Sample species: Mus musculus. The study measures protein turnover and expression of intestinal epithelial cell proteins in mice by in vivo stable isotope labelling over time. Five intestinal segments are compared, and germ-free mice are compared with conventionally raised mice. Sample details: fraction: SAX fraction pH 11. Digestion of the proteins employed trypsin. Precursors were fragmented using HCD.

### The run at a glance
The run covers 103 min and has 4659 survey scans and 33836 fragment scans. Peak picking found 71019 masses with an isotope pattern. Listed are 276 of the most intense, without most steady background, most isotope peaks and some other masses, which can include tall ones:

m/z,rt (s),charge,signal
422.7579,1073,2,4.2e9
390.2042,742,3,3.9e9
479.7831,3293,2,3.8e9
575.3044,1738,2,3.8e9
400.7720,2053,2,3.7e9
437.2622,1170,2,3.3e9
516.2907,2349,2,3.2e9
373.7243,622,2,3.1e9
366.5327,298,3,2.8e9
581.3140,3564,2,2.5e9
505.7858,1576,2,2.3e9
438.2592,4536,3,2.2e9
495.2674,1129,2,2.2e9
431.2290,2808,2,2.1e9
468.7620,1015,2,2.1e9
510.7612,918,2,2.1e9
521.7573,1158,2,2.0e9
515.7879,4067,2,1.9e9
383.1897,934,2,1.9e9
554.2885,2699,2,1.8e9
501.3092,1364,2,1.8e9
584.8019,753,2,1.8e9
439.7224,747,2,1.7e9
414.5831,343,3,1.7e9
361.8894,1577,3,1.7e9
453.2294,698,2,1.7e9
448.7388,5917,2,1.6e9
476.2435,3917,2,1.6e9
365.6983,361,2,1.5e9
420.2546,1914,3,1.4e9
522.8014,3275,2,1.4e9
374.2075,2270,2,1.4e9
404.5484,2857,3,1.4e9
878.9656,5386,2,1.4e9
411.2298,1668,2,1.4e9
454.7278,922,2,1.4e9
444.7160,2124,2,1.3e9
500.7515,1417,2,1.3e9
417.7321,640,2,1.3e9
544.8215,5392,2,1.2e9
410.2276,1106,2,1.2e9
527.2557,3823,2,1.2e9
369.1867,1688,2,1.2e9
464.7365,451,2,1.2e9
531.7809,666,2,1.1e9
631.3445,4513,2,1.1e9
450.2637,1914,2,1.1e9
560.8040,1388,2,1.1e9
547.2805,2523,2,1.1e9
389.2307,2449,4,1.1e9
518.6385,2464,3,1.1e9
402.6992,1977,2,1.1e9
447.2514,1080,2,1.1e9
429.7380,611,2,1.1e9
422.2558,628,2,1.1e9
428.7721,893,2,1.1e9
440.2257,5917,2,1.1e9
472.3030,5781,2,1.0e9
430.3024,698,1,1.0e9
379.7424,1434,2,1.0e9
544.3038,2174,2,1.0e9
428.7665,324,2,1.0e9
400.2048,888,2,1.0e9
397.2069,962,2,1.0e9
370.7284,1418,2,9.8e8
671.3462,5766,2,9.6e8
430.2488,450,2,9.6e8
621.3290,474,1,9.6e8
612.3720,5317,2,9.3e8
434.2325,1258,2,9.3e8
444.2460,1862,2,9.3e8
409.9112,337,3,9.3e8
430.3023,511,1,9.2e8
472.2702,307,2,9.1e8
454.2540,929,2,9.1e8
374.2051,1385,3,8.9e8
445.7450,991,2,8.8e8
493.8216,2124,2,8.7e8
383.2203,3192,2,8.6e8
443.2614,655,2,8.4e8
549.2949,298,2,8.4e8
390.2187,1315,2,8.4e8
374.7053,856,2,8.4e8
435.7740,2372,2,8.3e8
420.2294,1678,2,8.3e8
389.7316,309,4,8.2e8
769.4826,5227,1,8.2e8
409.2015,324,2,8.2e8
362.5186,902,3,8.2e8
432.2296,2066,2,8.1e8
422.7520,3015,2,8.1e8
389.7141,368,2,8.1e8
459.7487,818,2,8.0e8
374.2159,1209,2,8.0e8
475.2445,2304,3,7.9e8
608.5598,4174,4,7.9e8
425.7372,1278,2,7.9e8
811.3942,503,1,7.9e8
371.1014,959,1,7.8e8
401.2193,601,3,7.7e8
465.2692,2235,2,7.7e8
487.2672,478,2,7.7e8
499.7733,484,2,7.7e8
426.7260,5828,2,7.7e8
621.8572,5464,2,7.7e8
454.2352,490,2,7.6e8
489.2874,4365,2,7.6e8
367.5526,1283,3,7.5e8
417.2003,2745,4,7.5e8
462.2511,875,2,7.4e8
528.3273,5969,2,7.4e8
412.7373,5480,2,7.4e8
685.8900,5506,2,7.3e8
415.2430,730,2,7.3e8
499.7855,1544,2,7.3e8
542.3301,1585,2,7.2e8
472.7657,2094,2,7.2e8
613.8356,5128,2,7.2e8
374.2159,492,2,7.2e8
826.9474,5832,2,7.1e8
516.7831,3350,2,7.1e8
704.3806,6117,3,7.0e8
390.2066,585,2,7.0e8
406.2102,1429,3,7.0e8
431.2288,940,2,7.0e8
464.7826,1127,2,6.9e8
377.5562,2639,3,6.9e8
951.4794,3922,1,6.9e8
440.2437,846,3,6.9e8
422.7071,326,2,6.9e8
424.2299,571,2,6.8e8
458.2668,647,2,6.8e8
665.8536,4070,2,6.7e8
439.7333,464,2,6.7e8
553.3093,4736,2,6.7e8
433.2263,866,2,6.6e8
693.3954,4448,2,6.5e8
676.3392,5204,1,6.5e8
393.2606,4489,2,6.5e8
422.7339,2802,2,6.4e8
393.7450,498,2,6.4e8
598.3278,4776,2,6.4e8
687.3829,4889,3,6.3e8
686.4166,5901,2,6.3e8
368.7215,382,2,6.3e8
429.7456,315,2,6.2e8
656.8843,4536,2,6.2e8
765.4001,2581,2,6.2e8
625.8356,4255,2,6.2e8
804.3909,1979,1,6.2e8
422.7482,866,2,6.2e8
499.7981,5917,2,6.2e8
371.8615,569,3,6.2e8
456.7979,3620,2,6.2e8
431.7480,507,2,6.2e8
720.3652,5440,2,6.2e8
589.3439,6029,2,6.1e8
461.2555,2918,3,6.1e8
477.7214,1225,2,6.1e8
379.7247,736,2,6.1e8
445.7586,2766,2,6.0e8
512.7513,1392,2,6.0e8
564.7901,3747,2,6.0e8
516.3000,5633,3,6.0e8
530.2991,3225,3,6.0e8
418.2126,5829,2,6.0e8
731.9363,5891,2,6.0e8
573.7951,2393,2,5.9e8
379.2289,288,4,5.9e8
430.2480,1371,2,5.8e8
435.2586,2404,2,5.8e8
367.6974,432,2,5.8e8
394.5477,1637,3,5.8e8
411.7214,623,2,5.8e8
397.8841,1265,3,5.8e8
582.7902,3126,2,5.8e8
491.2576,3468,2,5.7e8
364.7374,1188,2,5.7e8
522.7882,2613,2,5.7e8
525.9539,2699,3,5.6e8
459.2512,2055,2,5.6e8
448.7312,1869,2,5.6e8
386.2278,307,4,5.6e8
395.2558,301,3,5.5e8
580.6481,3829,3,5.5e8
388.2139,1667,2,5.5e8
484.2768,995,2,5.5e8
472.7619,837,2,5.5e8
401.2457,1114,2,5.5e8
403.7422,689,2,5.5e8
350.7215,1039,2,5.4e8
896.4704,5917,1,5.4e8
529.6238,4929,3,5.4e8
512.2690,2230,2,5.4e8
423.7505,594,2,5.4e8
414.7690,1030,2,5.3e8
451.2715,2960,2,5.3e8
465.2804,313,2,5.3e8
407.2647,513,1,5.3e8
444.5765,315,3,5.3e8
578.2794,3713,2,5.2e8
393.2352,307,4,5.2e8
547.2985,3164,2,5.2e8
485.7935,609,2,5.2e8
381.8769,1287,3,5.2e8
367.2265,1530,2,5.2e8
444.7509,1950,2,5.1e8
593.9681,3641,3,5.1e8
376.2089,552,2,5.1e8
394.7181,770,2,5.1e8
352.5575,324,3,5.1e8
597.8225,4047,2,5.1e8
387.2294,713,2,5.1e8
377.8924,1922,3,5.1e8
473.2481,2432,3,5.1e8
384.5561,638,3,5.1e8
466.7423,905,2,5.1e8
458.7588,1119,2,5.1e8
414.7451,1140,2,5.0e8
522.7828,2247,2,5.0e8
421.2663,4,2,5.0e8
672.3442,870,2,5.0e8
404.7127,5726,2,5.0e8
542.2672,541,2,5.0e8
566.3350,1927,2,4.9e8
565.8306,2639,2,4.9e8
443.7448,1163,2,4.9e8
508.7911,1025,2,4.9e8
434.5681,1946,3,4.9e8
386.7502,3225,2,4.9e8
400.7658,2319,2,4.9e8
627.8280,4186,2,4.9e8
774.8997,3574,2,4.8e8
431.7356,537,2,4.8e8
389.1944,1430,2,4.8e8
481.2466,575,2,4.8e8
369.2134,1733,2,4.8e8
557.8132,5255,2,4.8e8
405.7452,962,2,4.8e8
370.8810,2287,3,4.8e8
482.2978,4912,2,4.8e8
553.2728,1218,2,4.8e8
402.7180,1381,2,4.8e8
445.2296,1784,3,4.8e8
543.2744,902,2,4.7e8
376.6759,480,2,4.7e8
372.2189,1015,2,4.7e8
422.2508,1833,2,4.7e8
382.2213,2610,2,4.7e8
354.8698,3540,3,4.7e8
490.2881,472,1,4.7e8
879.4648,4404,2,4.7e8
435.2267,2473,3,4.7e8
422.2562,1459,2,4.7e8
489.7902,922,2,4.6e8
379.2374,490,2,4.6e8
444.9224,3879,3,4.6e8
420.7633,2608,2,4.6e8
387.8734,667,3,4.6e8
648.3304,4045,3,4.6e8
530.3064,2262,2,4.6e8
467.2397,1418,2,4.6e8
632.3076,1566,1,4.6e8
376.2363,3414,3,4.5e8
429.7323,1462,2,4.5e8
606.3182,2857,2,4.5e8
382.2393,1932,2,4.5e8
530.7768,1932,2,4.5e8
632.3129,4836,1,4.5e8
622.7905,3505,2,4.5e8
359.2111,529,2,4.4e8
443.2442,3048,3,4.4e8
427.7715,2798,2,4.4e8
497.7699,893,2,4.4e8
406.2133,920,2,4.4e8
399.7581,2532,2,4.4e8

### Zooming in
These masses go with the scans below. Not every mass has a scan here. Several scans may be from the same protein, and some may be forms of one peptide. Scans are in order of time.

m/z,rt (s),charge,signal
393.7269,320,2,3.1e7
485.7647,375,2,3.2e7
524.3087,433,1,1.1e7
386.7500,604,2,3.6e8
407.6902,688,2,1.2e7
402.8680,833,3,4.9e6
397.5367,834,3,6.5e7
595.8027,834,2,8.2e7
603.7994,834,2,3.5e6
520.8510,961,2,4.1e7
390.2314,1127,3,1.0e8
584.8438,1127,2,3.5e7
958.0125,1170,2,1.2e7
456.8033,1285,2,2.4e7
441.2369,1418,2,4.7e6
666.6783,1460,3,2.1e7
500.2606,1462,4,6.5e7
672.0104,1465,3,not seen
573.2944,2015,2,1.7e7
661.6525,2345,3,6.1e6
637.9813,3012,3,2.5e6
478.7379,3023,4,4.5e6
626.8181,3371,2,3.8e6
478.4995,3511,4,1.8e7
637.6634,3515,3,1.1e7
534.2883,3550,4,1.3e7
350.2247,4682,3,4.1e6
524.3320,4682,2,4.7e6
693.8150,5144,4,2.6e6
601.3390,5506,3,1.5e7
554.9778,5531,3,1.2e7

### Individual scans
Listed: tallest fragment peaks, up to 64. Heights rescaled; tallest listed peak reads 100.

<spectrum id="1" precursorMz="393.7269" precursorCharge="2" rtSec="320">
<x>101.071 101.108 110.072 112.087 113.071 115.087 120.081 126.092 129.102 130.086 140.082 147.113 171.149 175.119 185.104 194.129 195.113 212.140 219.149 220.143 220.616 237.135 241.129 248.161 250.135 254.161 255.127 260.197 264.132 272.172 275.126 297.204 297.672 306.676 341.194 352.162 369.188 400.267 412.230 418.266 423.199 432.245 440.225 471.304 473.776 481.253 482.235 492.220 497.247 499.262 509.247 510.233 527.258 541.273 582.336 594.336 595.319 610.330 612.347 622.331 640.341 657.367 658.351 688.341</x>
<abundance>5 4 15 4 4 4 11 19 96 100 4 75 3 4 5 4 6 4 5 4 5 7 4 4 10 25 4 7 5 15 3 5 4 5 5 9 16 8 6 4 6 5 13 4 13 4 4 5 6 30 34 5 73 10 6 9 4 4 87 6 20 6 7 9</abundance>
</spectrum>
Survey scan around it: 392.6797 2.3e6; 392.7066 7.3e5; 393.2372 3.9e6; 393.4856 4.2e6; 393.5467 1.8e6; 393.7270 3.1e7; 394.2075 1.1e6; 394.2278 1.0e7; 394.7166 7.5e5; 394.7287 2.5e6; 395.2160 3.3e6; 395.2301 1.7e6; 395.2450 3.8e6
Identified fragments: 147.113 y1 +K | 260.197 y2 +L | 418.266 y4 +AS | 254.161 b2 +PR | 369.188 b3 +D | 440.225 b4 +A | 220.616 b4(2+) | 527.258 b5 +S | 264.132 b5(2+) | 640.341 b6 +L | 129.102 y1-H2O | 130.086 y1-NH3 | 237.135 b2-NH3 | 352.162 b3-NH3 | 423.199 b4-NH3 | 509.247 b5-H2O | 510.233 b5-NH3 | 255.127 b5-H2O(2+) | 622.331 b6-H2O | 341.194 a3 | 412.230 a4 | 499.262 a5 | 612.347 a6 | 101.108 imm(K) | 112.087 imm(R-NH3)
Putative peptide: PRDASLK
Est. probability: 95%
Protein: Epiplakin (Eppk1, Q8R0W0)

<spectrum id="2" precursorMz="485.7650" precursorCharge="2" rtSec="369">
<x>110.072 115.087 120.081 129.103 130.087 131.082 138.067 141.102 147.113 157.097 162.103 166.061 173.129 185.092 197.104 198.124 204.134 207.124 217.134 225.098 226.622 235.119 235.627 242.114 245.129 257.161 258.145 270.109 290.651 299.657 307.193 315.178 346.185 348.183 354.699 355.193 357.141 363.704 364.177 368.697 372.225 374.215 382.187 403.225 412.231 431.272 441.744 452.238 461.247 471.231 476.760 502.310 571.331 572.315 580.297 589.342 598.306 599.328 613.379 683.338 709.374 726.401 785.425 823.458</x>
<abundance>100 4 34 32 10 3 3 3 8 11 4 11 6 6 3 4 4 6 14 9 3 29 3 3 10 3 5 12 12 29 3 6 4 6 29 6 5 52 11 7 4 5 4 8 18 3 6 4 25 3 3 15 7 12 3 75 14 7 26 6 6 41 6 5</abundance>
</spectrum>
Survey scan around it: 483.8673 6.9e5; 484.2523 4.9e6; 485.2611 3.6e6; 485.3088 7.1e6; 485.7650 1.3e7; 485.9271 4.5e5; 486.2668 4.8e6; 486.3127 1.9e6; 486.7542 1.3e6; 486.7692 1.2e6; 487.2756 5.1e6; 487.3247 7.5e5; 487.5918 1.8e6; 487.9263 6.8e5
Identified fragments: 147.113 y1 +K | 431.272 y3 +RQ | 502.310 y4 +A | 589.342 y5 +S | 726.401 y6 +H | 363.704 y6(2+) | 823.458 y7 +P | 412.231 y7(2+) | 245.129 b2 +FP | 382.187 b3 +H | 129.103 y1-H2O | 130.087 y1-NH3 | 257.161 y2-H2O | 258.145 y2-NH3 | 571.331 y5-H2O | 572.315 y5-NH3 | 709.374 y6-NH3 | 354.699 y6-H2O(2+) | 355.193 y6-NH3(2+) | 403.225 y7-H2O(2+) | 364.177 b3-H2O | 217.134 a2 | 476.760 p-H2O(2+) | 197.104 internal-HS-CO | 207.124 internal-PH-CO | 225.098 internal-HS | 235.119 internal-PH | 315.178 internal-SAR | 452.238 internal-HSAR | 110.072 imm(H) | 120.081 imm(F)
Putative peptide: FPHSARQK
Est. probability: 99%
Protein: Large ribosomal subunit protein eL14 (Rpl14, Q9CR57)

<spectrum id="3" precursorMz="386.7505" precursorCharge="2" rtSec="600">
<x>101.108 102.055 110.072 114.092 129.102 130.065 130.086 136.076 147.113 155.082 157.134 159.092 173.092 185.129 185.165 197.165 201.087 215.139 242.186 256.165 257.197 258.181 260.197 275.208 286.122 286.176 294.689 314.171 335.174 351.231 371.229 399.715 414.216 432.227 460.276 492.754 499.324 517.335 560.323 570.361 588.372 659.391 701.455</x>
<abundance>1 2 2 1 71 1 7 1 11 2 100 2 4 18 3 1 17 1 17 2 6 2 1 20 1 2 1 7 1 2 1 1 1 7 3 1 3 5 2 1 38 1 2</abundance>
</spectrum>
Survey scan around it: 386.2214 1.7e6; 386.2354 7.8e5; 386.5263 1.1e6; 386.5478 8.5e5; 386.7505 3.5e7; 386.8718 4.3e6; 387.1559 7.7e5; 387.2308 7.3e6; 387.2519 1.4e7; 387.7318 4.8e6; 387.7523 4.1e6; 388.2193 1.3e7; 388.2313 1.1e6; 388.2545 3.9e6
Identified fragments: 147.113 y1 +K | 275.208 y2 +K | 517.335 y4 +EI | 588.372 y5 +A | 294.689 y5(2+) | 701.455 y6 +I | 351.231 y6(2+) | 185.129 b2 +AI | 256.165 b3 +A | 129.102 y1-H2O | 130.086 y1-NH3 | 257.197 y2-H2O | 258.181 y2-NH3 | 499.324 y4-H2O | 570.361 y5-H2O | 286.176 y5-NH3(2+) | 157.134 a2 | 173.092 internal-AE-CO | 201.087 internal-AE | 242.186 internal-IK | 314.171 internal-IAE | 371.229 internal-EIK | 101.108 imm(K) | 102.055 imm(E)
Putative peptide: AIAEIKK
Est. probability: 80%
Protein: Succinate dehydrogenase [ubiquinone] iron-sulfur subunit, mitochondrial (Sdhb, Q9CQA3) (or a close relative), if the peptide is right

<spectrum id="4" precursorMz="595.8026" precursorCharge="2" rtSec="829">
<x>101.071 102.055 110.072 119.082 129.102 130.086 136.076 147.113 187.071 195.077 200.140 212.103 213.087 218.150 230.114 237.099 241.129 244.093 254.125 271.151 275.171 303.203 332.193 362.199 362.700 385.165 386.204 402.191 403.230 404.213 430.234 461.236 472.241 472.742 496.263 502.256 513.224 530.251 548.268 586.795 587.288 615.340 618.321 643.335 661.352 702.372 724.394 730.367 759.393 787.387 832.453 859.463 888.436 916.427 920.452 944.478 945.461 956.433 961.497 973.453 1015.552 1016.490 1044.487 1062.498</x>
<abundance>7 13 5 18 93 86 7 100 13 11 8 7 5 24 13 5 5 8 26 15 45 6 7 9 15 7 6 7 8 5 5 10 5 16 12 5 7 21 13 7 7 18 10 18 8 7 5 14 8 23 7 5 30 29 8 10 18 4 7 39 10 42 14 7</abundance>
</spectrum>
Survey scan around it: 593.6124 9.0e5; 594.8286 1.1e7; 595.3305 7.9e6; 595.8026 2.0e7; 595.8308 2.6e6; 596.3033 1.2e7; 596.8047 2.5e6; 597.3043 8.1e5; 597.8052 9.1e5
Identified fragments: 147.113 y1 +K | 218.150 y2 +A | 275.171 y3 +G | 404.213 y4 +E | 461.236 y5 +G | 548.268 y6 +S | 661.352 y7 +L | 920.452 y9 +MQ | 271.151 b2 +NR | 402.191 b3 +M | 530.251 b4 +Q | 643.335 b5 +L | 730.367 b6 +S | 787.387 b7 +G | 916.427 b8 +E | 973.453 b9 +G | 1044.487 b10 +A | 129.102 y1-H2O | 130.086 y1-NH3 | 200.140 y2-H2O | 386.204 y4-H2O | 254.125 b2-NH3 | 385.165 b3-NH3 | 513.224 b4-NH3 | 956.433 b9-NH3 | 502.256 a4 | 615.340 a5 | 702.372 a6 | 759.393 a7 | 888.436 a8 | 945.461 a9 | 1016.490 a10 | 586.795 p-H2O(2+) | 587.288 p-NH3(2+) | 187.071 internal-GE | 244.093 internal-GEG | 101.071 imm(Q) | 102.055 imm(E)
Putative peptide: NRMQLSGEGAK
Est. probability: 99%
Protein: Mitochondrial 2-oxoglutarate/malate carrier protein (Slc25a11, Q9CR62)

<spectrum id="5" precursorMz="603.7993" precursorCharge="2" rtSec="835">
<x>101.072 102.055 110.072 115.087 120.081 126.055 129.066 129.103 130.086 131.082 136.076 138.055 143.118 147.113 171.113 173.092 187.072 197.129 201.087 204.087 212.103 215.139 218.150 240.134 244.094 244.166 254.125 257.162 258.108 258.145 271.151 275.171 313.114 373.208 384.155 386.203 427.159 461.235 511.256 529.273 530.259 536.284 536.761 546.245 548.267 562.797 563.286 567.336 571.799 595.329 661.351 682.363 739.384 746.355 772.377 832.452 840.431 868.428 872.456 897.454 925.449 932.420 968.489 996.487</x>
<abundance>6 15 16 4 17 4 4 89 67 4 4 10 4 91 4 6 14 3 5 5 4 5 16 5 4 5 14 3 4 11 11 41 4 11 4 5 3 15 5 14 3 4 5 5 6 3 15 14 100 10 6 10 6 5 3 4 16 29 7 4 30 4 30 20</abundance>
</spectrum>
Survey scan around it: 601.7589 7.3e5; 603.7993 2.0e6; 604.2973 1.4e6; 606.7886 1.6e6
Relative to scan 4, the neutral mass is about 15.99 Da heavier. Recurring here: that scan's b2, y1, y2, y3, y5, y6 and y7. Shifted by that mass: scan 4's b4 to 546.245, b6 to 746.355, b8 to 932.420.
Identified fragments: 147.113 y1 +K | 218.150 y2 +A | 275.171 y3 +G | 461.235 y5 +GE | 548.267 y6 +S | 661.351 y7 +L | 271.151 b2 +NR | 546.245 b4 +M(ox)Q | 746.355 b6 +LS | 932.420 b8 +GE | 129.103 y1-H2O | 130.086 y1-NH3 | 257.162 y3-H2O | 258.145 y3-NH3 | 386.203 y4-H2O | 530.259 y6-H2O | 772.377 y8-NH3 | 254.125 b2-NH3 | 595.329 b5-CH4SO | 682.363 b6-CH4SO | 739.384 b7-CH4SO | 868.428 b8-CH4SO | 925.449 b9-CH4SO | 996.487 b10-CH4SO | 571.799 p-CH4SO(2+) | 244.094 internal-GEG | 258.108 internal-EGA | 101.072 imm(Q) | 102.055 imm(E)
Putative peptide: NRM(ox)QLSGEGAK
Est. probability: 99%
Protein: Mitochondrial 2-oxoglutarate/malate carrier protein (Slc25a11, Q9CR62)

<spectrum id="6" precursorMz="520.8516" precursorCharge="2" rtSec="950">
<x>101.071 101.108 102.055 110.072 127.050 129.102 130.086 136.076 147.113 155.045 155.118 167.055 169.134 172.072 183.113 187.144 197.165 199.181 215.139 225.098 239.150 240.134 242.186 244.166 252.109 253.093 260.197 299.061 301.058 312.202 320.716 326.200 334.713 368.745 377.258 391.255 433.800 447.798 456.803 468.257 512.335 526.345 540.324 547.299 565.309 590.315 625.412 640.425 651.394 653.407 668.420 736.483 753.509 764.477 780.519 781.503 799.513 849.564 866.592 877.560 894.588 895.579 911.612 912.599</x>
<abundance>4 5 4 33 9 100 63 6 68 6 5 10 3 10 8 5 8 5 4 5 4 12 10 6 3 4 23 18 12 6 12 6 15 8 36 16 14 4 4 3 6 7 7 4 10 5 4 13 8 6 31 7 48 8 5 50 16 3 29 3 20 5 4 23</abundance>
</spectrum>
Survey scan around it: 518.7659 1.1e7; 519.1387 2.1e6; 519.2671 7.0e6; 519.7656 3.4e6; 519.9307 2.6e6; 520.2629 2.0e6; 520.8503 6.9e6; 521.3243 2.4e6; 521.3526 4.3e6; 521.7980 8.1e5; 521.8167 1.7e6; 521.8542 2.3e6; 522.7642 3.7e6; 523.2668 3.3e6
Identified fragments: 147.113 y1 +K | 260.197 y2 +L | 799.513 y7 | 912.599 y8 +L | 456.803 y8(2+) | 242.186 b2 +KL | 526.345 b4 +QR | 668.420 b6 +AA | 334.713 b6(2+) | 781.503 b7 +I | 391.255 b7(2+) | 894.588 b8 +L | 447.798 b8(2+) | 129.102 y1-H2O | 130.086 y1-NH3 | 895.579 y8-NH3 | 651.394 b6-NH3 | 326.200 b6-NH3(2+) | 764.477 b7-NH3 | 877.560 b8-NH3 | 101.108 a1 | 640.425 a6 | 753.509 a7 | 866.592 a8 | 512.335 p-NH3(2+) | 101.071 imm(Q)
Putative peptide: KLQRAAILK
Est. probability: 99%
Protein: Large ribosomal subunit protein eL14 (Rpl14, Q9CR57)

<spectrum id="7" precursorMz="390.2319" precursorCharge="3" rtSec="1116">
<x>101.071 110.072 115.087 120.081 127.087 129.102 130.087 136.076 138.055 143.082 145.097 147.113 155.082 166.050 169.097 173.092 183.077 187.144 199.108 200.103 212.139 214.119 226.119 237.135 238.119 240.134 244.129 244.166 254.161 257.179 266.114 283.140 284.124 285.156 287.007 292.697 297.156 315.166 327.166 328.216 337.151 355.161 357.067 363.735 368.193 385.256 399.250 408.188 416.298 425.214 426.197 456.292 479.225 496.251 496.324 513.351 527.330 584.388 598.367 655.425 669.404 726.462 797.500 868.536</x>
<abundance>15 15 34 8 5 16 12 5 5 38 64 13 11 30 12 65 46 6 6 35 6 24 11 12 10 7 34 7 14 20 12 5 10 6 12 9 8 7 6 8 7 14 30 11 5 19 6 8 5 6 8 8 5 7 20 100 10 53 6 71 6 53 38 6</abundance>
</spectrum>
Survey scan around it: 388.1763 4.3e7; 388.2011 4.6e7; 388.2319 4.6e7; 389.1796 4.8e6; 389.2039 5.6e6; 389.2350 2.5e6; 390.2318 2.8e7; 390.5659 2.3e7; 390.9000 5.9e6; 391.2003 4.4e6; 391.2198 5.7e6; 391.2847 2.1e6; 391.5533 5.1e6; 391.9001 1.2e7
Identified fragments: 147.113 y1 +K | 416.298 y3 +RI | 513.351 y4 +P | 257.179 y4(2+) | 584.388 y5 +A | 292.697 y5(2+) | 655.425 y6 +A | 328.216 y6(2+) | 726.462 y7 +A | 363.735 y7(2+) | 797.500 y8 +A | 399.250 y8(2+) | 868.536 y9 +A | 200.103 b2 +AQ | 129.102 y1-H2O | 130.087 y1-NH3 | 496.324 y4-NH3 | 183.077 b2-NH3 | 283.140 b3-H2O | 284.124 b3-NH3 | 355.161 b4-NH3 | 425.214 b5-H2O | 426.197 b5-NH3 | 496.251 b6-H2O | 115.087 internal-AA-CO | 143.082 internal-AA | 145.097 internal-TA-CO | 155.082 internal-TA-H2O | 169.097 internal-AP | 173.092 internal-TA | 214.119 internal-AAA | 226.119 internal-TAA-H2O | 240.134 internal-AAP | 244.129 internal-TAA | 254.161 internal-PR | 285.156 internal-AAAA | 315.166 internal-TAAA | 101.071 imm(Q)
Putative peptide: AQTAAAAAPRIK
Est. probability: 98%
Protein: Succinate dehydrogenase [ubiquinone] iron-sulfur subunit, mitochondrial (Sdhb, Q9CQA3)

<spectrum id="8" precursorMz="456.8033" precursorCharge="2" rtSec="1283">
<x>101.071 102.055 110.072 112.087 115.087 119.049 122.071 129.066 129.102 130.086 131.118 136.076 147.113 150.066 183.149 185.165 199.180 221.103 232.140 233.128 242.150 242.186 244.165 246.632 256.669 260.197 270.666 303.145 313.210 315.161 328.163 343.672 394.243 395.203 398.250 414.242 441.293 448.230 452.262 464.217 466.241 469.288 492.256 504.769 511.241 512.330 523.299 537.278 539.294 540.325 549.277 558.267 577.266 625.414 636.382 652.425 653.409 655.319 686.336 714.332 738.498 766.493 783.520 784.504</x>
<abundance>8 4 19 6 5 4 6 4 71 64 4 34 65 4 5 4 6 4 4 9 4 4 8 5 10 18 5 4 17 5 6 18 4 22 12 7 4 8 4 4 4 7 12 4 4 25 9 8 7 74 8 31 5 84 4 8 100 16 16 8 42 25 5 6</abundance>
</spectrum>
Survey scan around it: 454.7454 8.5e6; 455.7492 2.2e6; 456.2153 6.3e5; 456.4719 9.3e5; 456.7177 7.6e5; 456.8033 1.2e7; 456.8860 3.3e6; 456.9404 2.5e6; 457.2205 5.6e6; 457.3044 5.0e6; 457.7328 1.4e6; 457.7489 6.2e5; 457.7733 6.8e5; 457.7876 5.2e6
Relative to scan 6, the neutral mass is about 128.10 Da lighter. The peaks in common include scan 6's y1 and y2. Moved by the same mass, divided by the ion's charge: that scan's b4 to 398.250 (b3 here), b6 to 540.325 (b5 here), b6(2+) to 270.666 (b5(2+) here), b7 to 653.409 (b6 here), b8 to 766.493 (b7 here).
Identified fragments: 147.113 y1 +K | 260.197 y2 +L | 242.150 b2 +LQ | 398.250 b3 +R | 469.288 b4 +A | 540.325 b5 +A | 270.666 b5(2+) | 653.409 b6 +I | 766.493 b7 +L | 129.102 y1-H2O | 130.086 y1-NH3 | 242.186 y2-H2O | 452.262 b4-NH3 | 523.299 b5-NH3 | 636.382 b6-NH3 | 441.293 a4 | 512.330 a5 | 625.414 a6 | 738.498 a7 | 101.071 imm(Q) | 112.087 imm(R-NH3)
Putative peptide: LQRAAILK
Est. probability: 99%
Protein: Large ribosomal subunit protein eL14 (Rpl14, Q9CR57)
Probably co-isolated: GAYREHPYGRY (3+), giving 129.066 b2 | 395.203 y3 | 448.230 b4 | 558.267 y4 | 655.319 y5 | 714.332 b6

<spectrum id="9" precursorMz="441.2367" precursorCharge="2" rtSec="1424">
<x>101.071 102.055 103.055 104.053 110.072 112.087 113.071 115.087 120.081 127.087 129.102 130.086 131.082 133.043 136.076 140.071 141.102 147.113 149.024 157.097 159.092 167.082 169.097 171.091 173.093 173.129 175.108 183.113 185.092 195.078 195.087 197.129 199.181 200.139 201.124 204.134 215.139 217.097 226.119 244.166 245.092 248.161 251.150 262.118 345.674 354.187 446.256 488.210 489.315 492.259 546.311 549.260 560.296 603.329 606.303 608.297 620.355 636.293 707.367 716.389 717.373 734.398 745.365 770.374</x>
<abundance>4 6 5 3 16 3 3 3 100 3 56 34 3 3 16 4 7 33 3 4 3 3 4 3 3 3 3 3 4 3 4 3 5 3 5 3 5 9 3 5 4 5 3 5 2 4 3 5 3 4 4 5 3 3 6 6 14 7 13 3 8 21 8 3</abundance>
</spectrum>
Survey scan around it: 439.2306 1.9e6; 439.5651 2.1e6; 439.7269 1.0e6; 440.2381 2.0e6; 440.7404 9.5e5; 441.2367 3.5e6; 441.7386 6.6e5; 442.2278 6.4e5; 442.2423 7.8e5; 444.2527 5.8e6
Identified fragments: 147.113 y1 +K | 489.315 y4 +RSV | 620.355 y5 +M | 734.398 y6 +N | 262.118 b2 +FN | 549.260 b4 +MR | 636.293 b5 +S | 129.102 y1-H2O | 130.086 y1-NH3 | 603.329 y5-NH3 | 716.389 y6-H2O | 717.373 y6-NH3 | 245.092 b2-NH3 | 608.297 a5 | 104.053 imm(M) | 112.087 imm(R-NH3) | 120.081 imm(F)
Putative peptide: FNMRSVK
Est. probability: 99%
Protein: Probable ATP-dependent RNA helicase DDX46 (Ddx46, Q569Z5)

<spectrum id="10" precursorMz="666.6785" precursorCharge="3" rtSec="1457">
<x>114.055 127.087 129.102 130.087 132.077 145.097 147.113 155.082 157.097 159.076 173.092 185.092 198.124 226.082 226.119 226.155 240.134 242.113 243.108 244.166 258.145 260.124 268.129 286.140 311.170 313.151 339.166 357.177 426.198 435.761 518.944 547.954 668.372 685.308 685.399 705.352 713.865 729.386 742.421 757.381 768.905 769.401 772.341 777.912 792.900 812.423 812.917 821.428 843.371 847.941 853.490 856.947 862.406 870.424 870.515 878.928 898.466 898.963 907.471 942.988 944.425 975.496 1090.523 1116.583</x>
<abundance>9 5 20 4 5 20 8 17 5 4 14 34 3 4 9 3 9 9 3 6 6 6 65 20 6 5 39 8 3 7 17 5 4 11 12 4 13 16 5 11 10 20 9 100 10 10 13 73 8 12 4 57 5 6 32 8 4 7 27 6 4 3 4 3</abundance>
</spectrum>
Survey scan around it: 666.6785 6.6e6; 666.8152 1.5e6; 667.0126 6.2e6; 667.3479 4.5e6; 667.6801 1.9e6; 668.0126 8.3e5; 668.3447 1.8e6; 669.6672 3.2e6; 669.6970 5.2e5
Identified fragments: 147.113 y1 +K | 244.166 y2 +P | 685.399 y6 | 870.515 y8 +GK | 435.761 y8(2+) | 1116.583 y10 +MD | 729.386 y14(2+) | 777.912 y15(2+) +P | 821.428 y16(2+) +S | 856.947 y17(2+) +A | 907.471 y18(2+) +T | 942.988 y19(2+) +A | 114.055 b1 +(ac)-A | 185.092 b2 +A | 286.140 b3 +T | 357.177 b4 +A | 129.102 y1-H2O | 130.087 y1-NH3 | 226.155 y2-H2O | 668.372 y6-NH3 | 853.490 y8-NH3 | 768.905 y15-H2O(2+) | 769.401 y15-NH3(2+) | 812.423 y16-H2O(2+) | 812.917 y16-NH3(2+) | 847.941 y17-H2O(2+) | 898.466 y18-H2O(2+) | 898.963 y18-NH3(2+) | 268.129 b3-H2O | 339.166 b4-H2O | 426.198 b5-H2O | 157.097 a2 | 258.145 a3 | 127.087 internal-PG-CO | 145.097 internal-AT-CO | 155.082 internal-PG | 159.076 internal-AS | 173.092 internal-AT | 226.119 internal-PGA | 242.113 internal-SPG | 260.124 internal-TAS | 313.151 internal-ASPG
Putative peptide: (ac)-AATASPGAGRMDGKPRTSPK
Est. probability: 99%
Protein: Mitochondrial 2-oxoglutarate/malate carrier protein (Slc25a11, Q9CR62)

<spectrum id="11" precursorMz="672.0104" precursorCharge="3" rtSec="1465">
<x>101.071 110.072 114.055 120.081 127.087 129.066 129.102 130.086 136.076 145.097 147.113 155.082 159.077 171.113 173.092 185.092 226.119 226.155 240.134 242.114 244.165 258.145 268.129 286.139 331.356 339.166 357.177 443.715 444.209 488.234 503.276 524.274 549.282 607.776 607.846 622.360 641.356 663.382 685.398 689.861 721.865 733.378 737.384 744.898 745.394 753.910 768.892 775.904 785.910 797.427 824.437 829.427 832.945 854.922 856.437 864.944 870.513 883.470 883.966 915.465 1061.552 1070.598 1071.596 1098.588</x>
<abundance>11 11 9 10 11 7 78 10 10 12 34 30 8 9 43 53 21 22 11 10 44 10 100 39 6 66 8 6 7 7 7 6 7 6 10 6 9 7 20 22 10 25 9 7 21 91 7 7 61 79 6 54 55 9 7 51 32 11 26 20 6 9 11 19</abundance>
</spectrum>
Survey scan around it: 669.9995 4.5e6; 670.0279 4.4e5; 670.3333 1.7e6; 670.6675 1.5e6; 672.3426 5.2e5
Compared with scan 10, this peptide measures about 16.00 Da heavier. The peaks in common include that scan's b1, b2, b3, b4, y1, y2, y6 and y8. Shifted by that mass, divided by the ion's charge: scan 10's y14(2+) to 737.384, y15(2+) to 785.910, y16(2+) to 829.427, y17(2+) to 864.944, y18(2+) to 915.465.
Identified fragments: 147.113 y1 +K | 244.165 y2 +P | 685.398 y6 | 870.513 y8 +GK | 737.384 y14(2+) | 785.910 y15(2+) +P | 829.427 y16(2+) +S | 864.944 y17(2+) +A | 915.465 y18(2+) +T | 114.055 b1 +(ac)-A | 185.092 b2 +A | 286.139 b3 +T | 357.177 b4 +A | 444.209 b5 +S | 129.102 y1-H2O | 130.086 y1-NH3 | 226.155 y2-H2O | 753.910 y15-CH4SO(2+) | 797.427 y16-CH4SO(2+) | 832.945 y17-CH4SO(2+) | 856.437 y17-NH3(2+) | 883.470 y18-CH4SO(2+) | 268.129 b3-H2O | 339.166 b4-H2O | 258.145 a3 | 101.071 internal-GA-CO | 127.087 internal-PG-CO | 129.066 internal-GA | 145.097 internal-AT-CO | 155.082 internal-PG | 159.077 internal-AS | 173.092 internal-AT | 226.119 internal-PGA | 242.114 internal-SPG
Putative peptide: (ac)-AATASPGAGRM(ox)DGKPRTSPK
Est. probability: 99%
Protein: Mitochondrial 2-oxoglutarate/malate carrier protein (Slc25a11, Q9CR62)

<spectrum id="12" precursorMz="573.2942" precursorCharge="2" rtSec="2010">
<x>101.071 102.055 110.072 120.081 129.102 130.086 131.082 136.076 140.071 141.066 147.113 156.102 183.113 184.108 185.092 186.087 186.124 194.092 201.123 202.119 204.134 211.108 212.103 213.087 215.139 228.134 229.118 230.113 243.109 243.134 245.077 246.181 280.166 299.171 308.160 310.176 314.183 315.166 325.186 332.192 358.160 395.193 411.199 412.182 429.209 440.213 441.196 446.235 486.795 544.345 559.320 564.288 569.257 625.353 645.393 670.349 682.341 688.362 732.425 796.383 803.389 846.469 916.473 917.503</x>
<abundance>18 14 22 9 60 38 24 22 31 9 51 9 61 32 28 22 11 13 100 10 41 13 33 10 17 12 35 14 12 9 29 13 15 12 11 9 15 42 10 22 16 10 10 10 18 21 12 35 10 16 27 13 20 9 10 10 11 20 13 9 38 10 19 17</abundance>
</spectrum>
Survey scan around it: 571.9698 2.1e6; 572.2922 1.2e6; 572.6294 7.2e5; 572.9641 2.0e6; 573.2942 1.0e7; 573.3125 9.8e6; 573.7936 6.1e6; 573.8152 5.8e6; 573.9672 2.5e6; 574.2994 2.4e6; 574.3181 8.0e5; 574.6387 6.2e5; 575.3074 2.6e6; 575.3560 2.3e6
Identified fragments: 147.113 y1 +K | 204.134 y2 +G | 332.192 y3 +Q | 446.235 y4 +N | 559.320 y5 +L | 280.166 y5(2+) | 688.362 y6 +E | 803.389 y7 +D | 916.473 y8 +L | 230.113 b2 +QT | 129.102 y1-H2O | 130.086 y1-NH3 | 186.124 y2-H2O | 314.183 y3-H2O | 315.166 y3-NH3 | 429.209 y4-NH3 | 670.349 y6-H2O | 212.103 b2-H2O | 213.087 b2-NH3 | 325.186 b3-H2O | 440.213 b4-H2O | 441.196 b4-NH3 | 569.257 b5-H2O | 682.341 b6-H2O | 796.383 b7-H2O | 101.071 a1 | 202.119 a2 | 564.288 p-H2O(2+) | 186.087 internal-QG | 215.139 internal-TL | 228.134 internal-LN | 243.109 internal-NQ | 243.134 internal-EL | 245.077 internal-DE | 358.160 internal-LDE | 102.055 imm(E)
Putative peptide: QTLDELNQGK
Est. probability: 99%
Protein: Epiplakin (Eppk1, Q8R0W0)
Probably co-isolated: EVANSTANLVK (2+), giving 229.118 b2 | 246.181 y2 | 544.345 y5 | 645.393 y6 | 732.425 y7 | 846.469 y8 | 917.503 y9

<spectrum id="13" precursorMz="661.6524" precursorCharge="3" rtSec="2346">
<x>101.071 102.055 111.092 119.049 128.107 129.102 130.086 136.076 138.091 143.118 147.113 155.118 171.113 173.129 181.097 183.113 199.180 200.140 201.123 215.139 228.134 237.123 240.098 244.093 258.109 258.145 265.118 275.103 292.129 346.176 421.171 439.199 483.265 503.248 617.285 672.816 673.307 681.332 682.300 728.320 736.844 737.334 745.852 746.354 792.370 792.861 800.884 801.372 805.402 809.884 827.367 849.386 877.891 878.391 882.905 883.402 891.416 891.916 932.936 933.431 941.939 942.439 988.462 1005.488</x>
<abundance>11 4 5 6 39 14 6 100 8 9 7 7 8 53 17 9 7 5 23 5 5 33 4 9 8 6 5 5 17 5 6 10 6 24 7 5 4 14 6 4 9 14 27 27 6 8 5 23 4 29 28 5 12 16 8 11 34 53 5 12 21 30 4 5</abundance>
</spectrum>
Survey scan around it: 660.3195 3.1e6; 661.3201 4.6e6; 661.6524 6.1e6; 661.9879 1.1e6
Identified fragments: 147.113 y1 +K | 849.386 y6 | 1005.488 y7 +R | 503.248 y7(2+) | 681.332 y10(2+) +LQD | 745.852 y11(2+) +E | 809.884 y12(2+) +Q | 891.416 y13(2+) +Y | 941.939 y14(2+) +T | 201.123 b2 +VT | 129.102 y1-H2O | 130.086 y1-NH3 | 258.145 y2-H2O | 988.462 y7-NH3 | 672.816 y10-NH3(2+) | 736.844 y11-H2O(2+) | 737.334 y11-NH3(2+) | 800.884 y12-H2O(2+) | 801.372 y12-NH3(2+) | 882.905 y13-NH3(2+) | 932.936 y14-H2O(2+) | 933.431 y14-NH3(2+) | 183.113 b2-H2O | 346.176 b3-H2O | 173.129 a2 | 237.123 internal-TY-CO | 240.098 internal-QE-H2O | 244.093 internal-QD | 258.109 internal-QE | 265.118 internal-TY | 292.129 internal-YQ | 421.171 internal-YQE | 101.071 imm(Q) | 102.055 imm(E) | 136.076 imm(Y) | 746.354 y11(2+) iso1 | 883.402 y13-NH3(2+) iso1 | 891.916 y13(2+) iso1 | 942.439 y14(2+) iso1
Putative peptide: VTYQELQDRC(cam)QREEK with an M+1 precursor
Est. probability: 99%
Protein: Epiplakin (Eppk1, Q8R0W0)

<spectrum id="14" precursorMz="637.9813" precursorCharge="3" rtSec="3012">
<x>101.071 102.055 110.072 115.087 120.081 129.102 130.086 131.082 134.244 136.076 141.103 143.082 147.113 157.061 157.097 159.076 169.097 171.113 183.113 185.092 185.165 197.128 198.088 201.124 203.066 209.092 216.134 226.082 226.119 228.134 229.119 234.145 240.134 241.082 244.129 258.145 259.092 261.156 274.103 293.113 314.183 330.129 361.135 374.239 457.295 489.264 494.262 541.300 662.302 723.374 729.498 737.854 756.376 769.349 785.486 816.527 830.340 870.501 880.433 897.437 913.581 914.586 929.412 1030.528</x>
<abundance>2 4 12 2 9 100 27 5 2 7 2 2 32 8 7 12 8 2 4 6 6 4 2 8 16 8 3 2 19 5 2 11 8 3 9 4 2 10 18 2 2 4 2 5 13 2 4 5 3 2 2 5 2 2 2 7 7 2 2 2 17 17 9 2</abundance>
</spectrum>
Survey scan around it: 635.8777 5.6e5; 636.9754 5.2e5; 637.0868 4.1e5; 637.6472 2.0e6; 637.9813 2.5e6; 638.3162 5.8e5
Identified fragments: 147.113 y1 +K | 261.156 y2 +N | 131.082 y2(2+) | 374.239 y3 +L | 489.264 y4 +D | 880.433 y7 +YEV | 159.076 b2 +TG | 274.103 b3 +D | 662.302 b11(2+) | 769.349 b13(2+) +VD | 129.102 y1-H2O | 130.086 y1-NH3 | 244.129 y2-NH3 | 101.071 imm(Q) | 102.055 imm(E) | 136.076 imm(Y)
Putative peptide: TGDKPRM(ox)QTYEVDLNK with an M+1 precursor
Est. probability: 98%
Protein: Succinate dehydrogenase [ubiquinone] iron-sulfur subunit, mitochondrial (Sdhb, Q9CQA3)

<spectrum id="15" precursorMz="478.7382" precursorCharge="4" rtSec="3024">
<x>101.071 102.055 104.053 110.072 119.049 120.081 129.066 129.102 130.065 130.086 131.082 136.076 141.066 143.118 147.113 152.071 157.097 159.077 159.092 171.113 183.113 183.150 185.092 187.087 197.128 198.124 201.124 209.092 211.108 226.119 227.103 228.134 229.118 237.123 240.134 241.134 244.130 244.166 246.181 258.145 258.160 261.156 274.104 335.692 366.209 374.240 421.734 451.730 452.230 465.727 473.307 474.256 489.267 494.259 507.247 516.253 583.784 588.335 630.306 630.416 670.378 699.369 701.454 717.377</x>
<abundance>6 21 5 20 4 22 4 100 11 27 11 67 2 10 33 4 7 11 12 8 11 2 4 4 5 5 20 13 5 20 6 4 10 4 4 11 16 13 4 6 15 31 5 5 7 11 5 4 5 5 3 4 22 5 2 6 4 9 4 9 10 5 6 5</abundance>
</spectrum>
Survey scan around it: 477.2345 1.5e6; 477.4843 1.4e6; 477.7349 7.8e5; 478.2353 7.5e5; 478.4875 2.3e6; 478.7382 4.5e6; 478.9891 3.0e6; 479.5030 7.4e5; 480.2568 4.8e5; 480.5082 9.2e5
Identified fragments: 147.113 y1 +K | 261.156 y2 +N | 131.082 y2(2+) | 374.240 y3 +L | 489.267 y4 +D | 588.335 y5 +V | 717.377 y6 +E | 159.077 b2 +TG | 274.104 b3 +D | 465.727 b8(2+) | 516.253 b9(2+) +T | 129.102 y1-H2O | 130.086 y1-NH3 | 244.130 y2-NH3 | 699.369 y6-H2O | 141.066 b2-H2O | 507.247 b9-H2O(2+) | 630.306 internal-PRM(ox)QT | 101.071 imm(Q) | 102.055 imm(E) | 104.053 imm(M) | 136.076 imm(Y)
Putative peptide: TGDKPRM(ox)QTYEVDLNK with an M+1 precursor
Est. probability: 98%
Protein: Succinate dehydrogenase [ubiquinone] iron-sulfur subunit, mitochondrial (Sdhb, Q9CQA3)

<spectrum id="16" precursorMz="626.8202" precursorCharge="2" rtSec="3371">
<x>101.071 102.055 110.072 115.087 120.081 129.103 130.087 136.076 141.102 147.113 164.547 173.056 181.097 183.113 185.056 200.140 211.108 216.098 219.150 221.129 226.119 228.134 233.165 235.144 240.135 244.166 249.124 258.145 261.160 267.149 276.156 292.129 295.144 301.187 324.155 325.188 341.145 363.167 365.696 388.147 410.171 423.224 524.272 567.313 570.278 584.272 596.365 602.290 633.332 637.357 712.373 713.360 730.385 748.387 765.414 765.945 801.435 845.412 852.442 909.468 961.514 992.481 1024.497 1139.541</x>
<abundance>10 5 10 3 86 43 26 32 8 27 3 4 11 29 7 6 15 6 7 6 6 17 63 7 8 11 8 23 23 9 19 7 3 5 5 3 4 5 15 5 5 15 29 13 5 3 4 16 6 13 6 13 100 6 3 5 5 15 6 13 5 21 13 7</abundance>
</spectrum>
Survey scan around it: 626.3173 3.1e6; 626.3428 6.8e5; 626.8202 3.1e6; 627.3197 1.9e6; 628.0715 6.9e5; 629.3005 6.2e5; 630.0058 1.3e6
Identified fragments: 147.113 y1 +K | 276.156 y2 +E | 633.332 y5 +NSR | 730.385 y6 +P | 365.696 y6(2+) | 845.412 y7 +D | 992.481 y8 +F | 1139.541 y9 +F | 570.278 y9(2+) | 261.160 b2 +LF | 129.103 y1-H2O | 130.087 y1-NH3 | 258.145 y2-H2O | 712.373 y6-H2O | 713.360 y6-NH3 | 233.165 a2 | 267.149 internal-FF-CO | 295.144 internal-FF | 410.171 internal-FFD | 102.055 imm(E) | 120.081 imm(F)
Putative peptide: LFFDPNSREK
Est. probability: 99%
Protein: Epiplakin (Eppk1, Q8R0W0)

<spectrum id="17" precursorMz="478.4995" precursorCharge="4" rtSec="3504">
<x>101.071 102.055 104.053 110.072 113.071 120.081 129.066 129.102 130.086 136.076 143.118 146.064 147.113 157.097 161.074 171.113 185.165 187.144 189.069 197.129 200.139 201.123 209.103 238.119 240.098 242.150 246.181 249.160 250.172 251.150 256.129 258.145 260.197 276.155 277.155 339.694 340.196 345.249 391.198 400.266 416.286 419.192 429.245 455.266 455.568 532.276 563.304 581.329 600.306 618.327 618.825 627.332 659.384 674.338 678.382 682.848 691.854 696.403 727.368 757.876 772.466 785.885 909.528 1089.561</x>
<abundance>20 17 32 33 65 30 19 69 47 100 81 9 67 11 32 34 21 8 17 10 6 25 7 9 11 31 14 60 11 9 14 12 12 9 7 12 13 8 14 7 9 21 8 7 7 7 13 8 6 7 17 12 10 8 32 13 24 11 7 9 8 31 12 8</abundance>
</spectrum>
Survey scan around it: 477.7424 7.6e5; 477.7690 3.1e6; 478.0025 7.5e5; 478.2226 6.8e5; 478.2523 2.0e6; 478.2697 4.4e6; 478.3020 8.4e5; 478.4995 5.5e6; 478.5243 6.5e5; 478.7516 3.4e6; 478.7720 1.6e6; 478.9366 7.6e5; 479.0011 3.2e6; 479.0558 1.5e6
Identified fragments: 147.113 y1 +K | 276.155 y2 +E | 659.384 y5 +RQV | 772.466 y6 +L | 909.528 y7 +H | 455.266 y7(2+) | 563.304 y9(2+) +SE | 627.332 y10(2+) +Q | 691.854 y11(2+) +E | 785.885 y13(2+) +GM | 129.066 b2 +AG | 242.150 b3 +L | 129.102 y1-H2O | 130.086 y1-NH3 | 258.145 y2-H2O | 618.327 y10-H2O(2+) | 618.825 y10-NH3(2+) | 682.848 y11-H2O(2+) | 101.071 a2 | 102.055 imm(E) | 104.053 imm(M) | 110.072 imm(H)
Putative peptide: AGLVGMEQSEHLRQVEK
Est. probability: 99%
Protein: Epiplakin (Eppk1, Q8R0W0)

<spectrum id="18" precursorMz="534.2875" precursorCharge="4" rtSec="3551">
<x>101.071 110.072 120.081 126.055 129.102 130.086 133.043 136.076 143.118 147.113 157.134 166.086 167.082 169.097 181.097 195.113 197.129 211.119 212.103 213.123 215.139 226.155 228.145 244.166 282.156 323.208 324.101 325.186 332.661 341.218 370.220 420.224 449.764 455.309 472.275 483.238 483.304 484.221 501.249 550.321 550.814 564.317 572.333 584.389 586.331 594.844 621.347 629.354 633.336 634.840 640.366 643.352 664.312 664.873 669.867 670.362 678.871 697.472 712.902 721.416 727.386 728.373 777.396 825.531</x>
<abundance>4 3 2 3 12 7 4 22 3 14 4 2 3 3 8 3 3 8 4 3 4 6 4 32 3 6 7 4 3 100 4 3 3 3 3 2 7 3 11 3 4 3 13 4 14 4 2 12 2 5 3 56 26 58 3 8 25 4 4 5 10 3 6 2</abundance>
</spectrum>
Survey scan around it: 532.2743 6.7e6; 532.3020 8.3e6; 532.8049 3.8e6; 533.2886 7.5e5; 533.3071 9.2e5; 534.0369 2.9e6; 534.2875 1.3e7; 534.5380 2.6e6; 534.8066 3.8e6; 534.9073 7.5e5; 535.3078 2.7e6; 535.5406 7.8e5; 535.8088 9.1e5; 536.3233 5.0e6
Identified fragments: 147.113 y1 +K | 244.166 y2 +P | 341.218 y3 +P | 501.249 y4 +C(cam) | 664.312 y5 +Y | 332.661 y5(2+) | 777.396 y6 +I | 228.145 b2 +AR | 370.220 b4 +AA | 483.304 b5 +L | 449.764 b9(2+) | 550.814 b11(2+) +TT | 586.331 b12(2+) +A | 643.352 b13(2+) +N | 678.871 b14(2+) +A | 129.102 y1-H2O | 130.086 y1-NH3 | 226.155 y2-H2O | 323.208 y3-H2O | 483.238 y4-H2O | 484.221 y4-NH3 | 211.119 b2-NH3 | 282.156 b3-NH3 | 634.840 b13-NH3(2+) | 669.867 b14-H2O(2+) | 670.362 b14-NH3(2+) | 455.309 a5 | 195.113 internal-PP | 197.129 internal-LT-H2O | 215.139 internal-LT | 324.101 internal-YC(cam) | 133.043 imm(C(cam)) | 136.076 imm(Y)
Putative peptide: ARAALTSARTTANAIYC(cam)PPK with an M+1 precursor
Est. probability: 99%
Protein: 26S proteasome non-ATPase regulatory subunit 11 (Psmd11, Q8BG32)

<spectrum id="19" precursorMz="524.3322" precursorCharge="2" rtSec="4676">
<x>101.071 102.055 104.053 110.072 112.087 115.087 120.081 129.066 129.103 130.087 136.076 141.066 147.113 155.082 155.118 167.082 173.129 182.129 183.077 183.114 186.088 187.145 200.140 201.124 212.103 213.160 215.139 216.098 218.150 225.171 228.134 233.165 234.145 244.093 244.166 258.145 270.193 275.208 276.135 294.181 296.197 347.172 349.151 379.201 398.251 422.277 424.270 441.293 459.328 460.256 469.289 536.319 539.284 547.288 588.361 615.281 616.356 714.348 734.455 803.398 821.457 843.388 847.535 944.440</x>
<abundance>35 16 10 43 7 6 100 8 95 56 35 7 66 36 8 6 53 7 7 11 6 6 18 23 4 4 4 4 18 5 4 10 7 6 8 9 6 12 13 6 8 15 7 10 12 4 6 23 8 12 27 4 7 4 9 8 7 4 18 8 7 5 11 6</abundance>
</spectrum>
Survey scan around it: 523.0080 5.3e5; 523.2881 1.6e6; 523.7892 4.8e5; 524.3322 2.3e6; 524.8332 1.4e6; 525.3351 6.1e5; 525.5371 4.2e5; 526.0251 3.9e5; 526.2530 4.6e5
Identified fragments: 147.113 y1 +K | 275.208 y2 +K | 459.328 y4 +AI | 734.455 y6 +FQ | 847.535 y7 +L | 424.270 y7(2+) | 201.124 b2 +LS | 129.103 y1-H2O | 130.087 y1-NH3 | 183.114 b2-H2O | 296.197 b3-H2O | 173.129 a2 | 347.172 internal-FQA | 460.256 internal-LFQA | 101.071 imm(Q) | 120.081 imm(F)
Putative peptide: LSLFQAIKK
Est. probability: 98%
Protein: Epiplakin (Eppk1, Q8R0W0)

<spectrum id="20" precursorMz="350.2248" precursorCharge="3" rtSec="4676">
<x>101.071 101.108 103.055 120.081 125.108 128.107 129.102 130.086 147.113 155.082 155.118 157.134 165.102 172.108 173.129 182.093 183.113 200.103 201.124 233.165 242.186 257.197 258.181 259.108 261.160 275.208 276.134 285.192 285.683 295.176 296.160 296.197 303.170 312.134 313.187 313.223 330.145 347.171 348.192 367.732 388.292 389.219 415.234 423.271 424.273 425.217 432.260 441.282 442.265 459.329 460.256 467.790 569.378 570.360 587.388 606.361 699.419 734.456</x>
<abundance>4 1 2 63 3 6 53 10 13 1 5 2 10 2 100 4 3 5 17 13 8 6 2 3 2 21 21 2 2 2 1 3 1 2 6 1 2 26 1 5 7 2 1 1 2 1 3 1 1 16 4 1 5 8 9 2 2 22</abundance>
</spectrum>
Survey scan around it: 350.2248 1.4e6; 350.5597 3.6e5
Identified fragments: 147.113 y1 +K | 275.208 y2 +K | 388.292 y3 +I | 459.329 y4 +A | 587.388 y5 +Q | 734.456 y6 +F | 367.732 y6(2+) | 424.273 y7(2+) +L | 467.790 y8(2+) +S | 201.124 b2 +LS | 129.102 y1-H2O | 130.086 y1-NH3 | 257.197 y2-H2O | 258.181 y2-NH3 | 570.360 y5-NH3 | 285.683 y5-NH3(2+) | 183.113 b2-H2O | 296.197 b3-H2O | 173.129 a2 | 172.108 internal-QA-CO | 200.103 internal-QA | 233.165 internal-LF-CO | 242.186 internal-IK | 261.160 internal-LF | 276.134 internal-FQ | 313.187 internal-QAI | 313.223 internal-AIK | 347.171 internal-FQA | 348.192 internal-SLF | 389.219 internal-LFQ | 441.282 internal-QAIK | 460.256 internal-LFQA | 101.071 imm(Q) | 101.108 imm(K) | 120.081 imm(F)
Putative peptide: LSLFQAIKK with an M+1 precursor
Est. probability: 99%
Protein: Epiplakin (Eppk1, Q8R0W0)

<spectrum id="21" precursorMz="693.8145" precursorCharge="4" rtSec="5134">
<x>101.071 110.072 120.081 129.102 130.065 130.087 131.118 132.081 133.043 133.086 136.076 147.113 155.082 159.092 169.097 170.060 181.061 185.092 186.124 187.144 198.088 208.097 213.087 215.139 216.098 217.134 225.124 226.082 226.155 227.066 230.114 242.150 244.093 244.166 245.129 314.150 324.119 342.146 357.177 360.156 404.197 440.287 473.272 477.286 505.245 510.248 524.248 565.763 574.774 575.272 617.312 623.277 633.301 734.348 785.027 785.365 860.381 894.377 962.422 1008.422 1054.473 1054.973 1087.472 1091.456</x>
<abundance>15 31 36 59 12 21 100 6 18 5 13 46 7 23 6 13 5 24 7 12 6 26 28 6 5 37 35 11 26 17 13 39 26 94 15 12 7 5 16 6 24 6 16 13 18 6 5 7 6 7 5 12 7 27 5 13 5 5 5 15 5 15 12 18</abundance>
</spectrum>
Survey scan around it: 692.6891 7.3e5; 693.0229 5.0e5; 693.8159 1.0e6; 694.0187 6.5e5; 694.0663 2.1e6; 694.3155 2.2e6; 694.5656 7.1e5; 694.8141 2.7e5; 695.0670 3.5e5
Identified fragments: 147.113 y1 +K | 244.166 y2 +P | 404.197 y3 +C(cam) | 505.245 y4 +T | 633.301 y5 +Q | 734.348 y6 +T | 894.377 y7 +C(cam) | 1008.422 y8 +N | 242.150 b2 +LQ | 357.177 b3 +D | 129.102 y1-H2O | 130.087 y1-NH3 | 226.155 y2-H2O | 1091.456 y9-CH4SO | 225.124 b2-NH3 | 360.156 internal-DPF | 101.071 imm(Q) | 110.072 imm(H) | 120.081 imm(F) | 133.043 imm(C(cam)) | 136.076 imm(Y)
Putative peptide: LQDPFSVYRC(cam)HTIM(ox)NC(cam)TQTC(cam)PK
Est. probability: 90%
Protein: Succinate dehydrogenase [ubiquinone] iron-sulfur subunit, mitochondrial (Sdhb, Q9CQA3)

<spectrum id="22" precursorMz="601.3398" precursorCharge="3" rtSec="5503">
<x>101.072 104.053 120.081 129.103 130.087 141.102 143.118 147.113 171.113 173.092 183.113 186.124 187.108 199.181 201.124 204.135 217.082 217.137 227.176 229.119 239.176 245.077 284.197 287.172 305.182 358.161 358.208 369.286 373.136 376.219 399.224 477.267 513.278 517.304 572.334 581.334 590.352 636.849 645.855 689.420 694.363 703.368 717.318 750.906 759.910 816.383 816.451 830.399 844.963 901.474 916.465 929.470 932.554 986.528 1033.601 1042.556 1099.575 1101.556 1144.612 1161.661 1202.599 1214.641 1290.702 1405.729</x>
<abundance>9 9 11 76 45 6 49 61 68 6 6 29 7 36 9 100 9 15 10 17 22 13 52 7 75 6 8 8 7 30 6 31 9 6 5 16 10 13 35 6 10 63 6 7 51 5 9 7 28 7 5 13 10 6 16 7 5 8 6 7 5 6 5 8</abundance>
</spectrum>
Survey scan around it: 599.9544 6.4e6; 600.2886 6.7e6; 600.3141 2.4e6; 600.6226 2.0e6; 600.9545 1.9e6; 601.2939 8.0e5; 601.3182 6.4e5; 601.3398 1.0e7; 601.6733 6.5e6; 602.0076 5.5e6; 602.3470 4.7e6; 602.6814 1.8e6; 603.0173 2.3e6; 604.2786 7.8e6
Identified fragments: 147.113 y1 +K | 204.135 y2 +G | 305.182 y3 +T | 376.219 y4 +A | 477.267 y5 +T | 590.352 y6 +L | 689.420 y7 +V | 932.554 y9 +SR | 1033.601 y10 +T | 517.304 y10(2+) | 1161.661 y11 +Q | 581.334 y11(2+) | 1290.702 y12 +E | 645.855 y12(2+) | 1405.729 y13 +D | 703.368 y13(2+) | 759.910 y14(2+) +L | 816.451 y15(2+) +L | 844.963 y16(2+) +G | 171.113 b2 +LG | 284.197 b3 +L | 129.103 y1-H2O | 130.087 y1-NH3 | 186.124 y2-H2O | 187.108 y2-NH3 | 287.172 y3-H2O | 358.208 y4-H2O | 636.849 y12-H2O(2+) | 694.363 y13-H2O(2+) | 750.906 y14-H2O(2+) | 143.118 a2 | 173.092 internal-TA | 199.181 internal-LL-CO | 201.124 internal-LD-CO | 217.082 internal-DE-CO | 227.176 internal-LL | 229.119 internal-LD | 245.077 internal-DE | 358.161 internal-LDE | 373.136 internal-DEQ | 399.224 internal-GLLD | 101.072 imm(Q)
Putative peptide: LGLLDEQTSRVLTATGK
Est. probability: 99%
Protein: Epiplakin (Eppk1, Q8R0W0)

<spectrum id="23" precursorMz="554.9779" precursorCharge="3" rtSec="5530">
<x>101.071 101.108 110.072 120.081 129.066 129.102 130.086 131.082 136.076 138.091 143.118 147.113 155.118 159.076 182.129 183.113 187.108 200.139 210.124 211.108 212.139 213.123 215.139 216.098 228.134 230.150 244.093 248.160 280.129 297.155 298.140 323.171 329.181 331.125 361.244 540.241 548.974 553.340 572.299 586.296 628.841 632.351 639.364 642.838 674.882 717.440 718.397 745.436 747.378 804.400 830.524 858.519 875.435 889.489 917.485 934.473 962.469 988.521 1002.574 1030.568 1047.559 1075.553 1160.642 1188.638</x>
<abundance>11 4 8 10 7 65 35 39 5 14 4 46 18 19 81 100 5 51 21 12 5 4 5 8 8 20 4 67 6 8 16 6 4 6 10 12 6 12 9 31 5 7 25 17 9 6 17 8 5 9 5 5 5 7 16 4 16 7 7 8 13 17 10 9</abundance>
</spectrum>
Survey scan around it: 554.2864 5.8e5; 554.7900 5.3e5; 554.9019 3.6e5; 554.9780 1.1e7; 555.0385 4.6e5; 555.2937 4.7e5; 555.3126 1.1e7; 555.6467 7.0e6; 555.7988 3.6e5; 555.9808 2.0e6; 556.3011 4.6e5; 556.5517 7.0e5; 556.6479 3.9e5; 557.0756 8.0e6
Identified fragments: 147.113 y1 +K | 248.160 y2 +T | 361.244 y3 +I | 553.340 y9(2+) | 639.364 y11(2+) +GD | 674.882 y12(2+) +A | 718.397 y13(2+) +S | 228.134 b2 +QV | 129.102 y1-H2O | 130.086 y1-NH3 | 230.150 y2-H2O | 210.124 b2-H2O | 211.108 b2-NH3 | 297.155 b3-H2O | 298.140 b3-NH3 | 540.241 b6-H2O | 586.296 b11-H2O(2+) | 642.838 b12-H2O(2+) | 101.071 a1 | 200.139 a2 | 548.974 p-H2O(3+) | 129.066 internal-AG | 131.082 internal-SA-CO | 159.076 internal-SA | 187.108 internal-VS | 215.139 internal-IT | 216.098 internal-SQ | 244.093 internal-AGD | 329.181 internal-SQL | 331.125 internal-SAGD | 101.108 imm(K) | 120.081 imm(F)
Putative peptide: QVSAGDLFRSQLITK
Est. probability: 99%
Protein: Epiplakin (Eppk1, Q8R0W0)

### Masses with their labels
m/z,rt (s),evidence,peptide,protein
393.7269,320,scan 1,PRDASLK,Eppk1
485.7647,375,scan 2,FPHSARQK,Rpl14
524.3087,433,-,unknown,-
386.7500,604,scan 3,AIAEIKK (uncertain),"Sdhb (or a close relative), if the peptide is right"
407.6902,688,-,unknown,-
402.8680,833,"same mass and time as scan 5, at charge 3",NRM(ox)QLSGEGAK,Slc25a11
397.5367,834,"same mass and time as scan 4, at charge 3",NRMQLSGEGAK,Slc25a11
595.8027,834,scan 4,NRMQLSGEGAK,Slc25a11
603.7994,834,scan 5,NRM(ox)QLSGEGAK,Slc25a11
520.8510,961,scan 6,KLQRAAILK,Rpl14
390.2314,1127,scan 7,AQTAAAAAPRIK,Sdhb
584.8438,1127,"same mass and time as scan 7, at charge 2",AQTAAAAAPRIK,Sdhb
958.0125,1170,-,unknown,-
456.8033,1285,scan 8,LQRAAILK,Rpl14
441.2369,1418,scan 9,FNMRSVK,Ddx46
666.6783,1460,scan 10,(ac)-AATASPGAGRMDGKPRTSPK,Slc25a11
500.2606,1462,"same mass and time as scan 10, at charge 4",(ac)-AATASPGAGRMDGKPRTSPK,Slc25a11
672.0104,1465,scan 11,(ac)-AATASPGAGRM(ox)DGKPRTSPK,Slc25a11
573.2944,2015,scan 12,QTLDELNQGK,Eppk1
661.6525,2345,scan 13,VTYQELQDRC(cam)QREEK with an M+1 precursor,Eppk1
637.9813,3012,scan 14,TGDKPRM(ox)QTYEVDLNK with an M+1 precursor,Sdhb
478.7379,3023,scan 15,TGDKPRM(ox)QTYEVDLNK with an M+1 precursor,Sdhb
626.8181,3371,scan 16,LFFDPNSREK,Eppk1
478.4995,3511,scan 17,AGLVGMEQSEHLRQVEK,Eppk1
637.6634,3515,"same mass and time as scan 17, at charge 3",AGLVGMEQSEHLRQVEK,Eppk1
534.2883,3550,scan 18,ARAALTSARTTANAIYC(cam)PPK with an M+1 precursor,Psmd11
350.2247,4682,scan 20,LSLFQAIKK with an M+1 precursor,Eppk1
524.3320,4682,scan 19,LSLFQAIKK,Eppk1
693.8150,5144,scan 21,LQDPFSVYRC(cam)HTIM(ox)NC(cam)TQTC(cam)PK,Sdhb
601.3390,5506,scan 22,LGLLDEQTSRVLTATGK,Eppk1
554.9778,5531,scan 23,QVSAGDLFRSQLITK,Eppk1

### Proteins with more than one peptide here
- Scans 1, 12, 13, 16, 17, 19, 20, 22 and 23: 8 peptides of Epiplakin (Eppk1, Q8R0W0). These scans cover residues 138-146, 1314-1330, 1390-1406, 1410-1419, 1535-1559, 2071-2085 and 2588-2594 of its 6548 residues.
- Scans 2, 6 and 8: 3 peptides of Large ribosomal subunit protein eL14 (Rpl14, Q9CR57). These scans cover residues 64-71 and 129-137 of its 217 residues.
- Scans 4, 5, 10 and 11: 2 peptides of Mitochondrial 2-oxoglutarate/malate carrier protein (Slc25a11, Q9CR62). These scans cover residues 2-21 and 47-57 of its 314 residues.
- Scans 7, 14, 15 and 21: 3 peptides of Succinate dehydrogenase [ubiquinone] iron-sulfur subunit, mitochondrial (Sdhb, Q9CQA3). These scans cover residues 31-42, 54-69 and 236-257 of its 282 residues. Scan 3 may belong here too.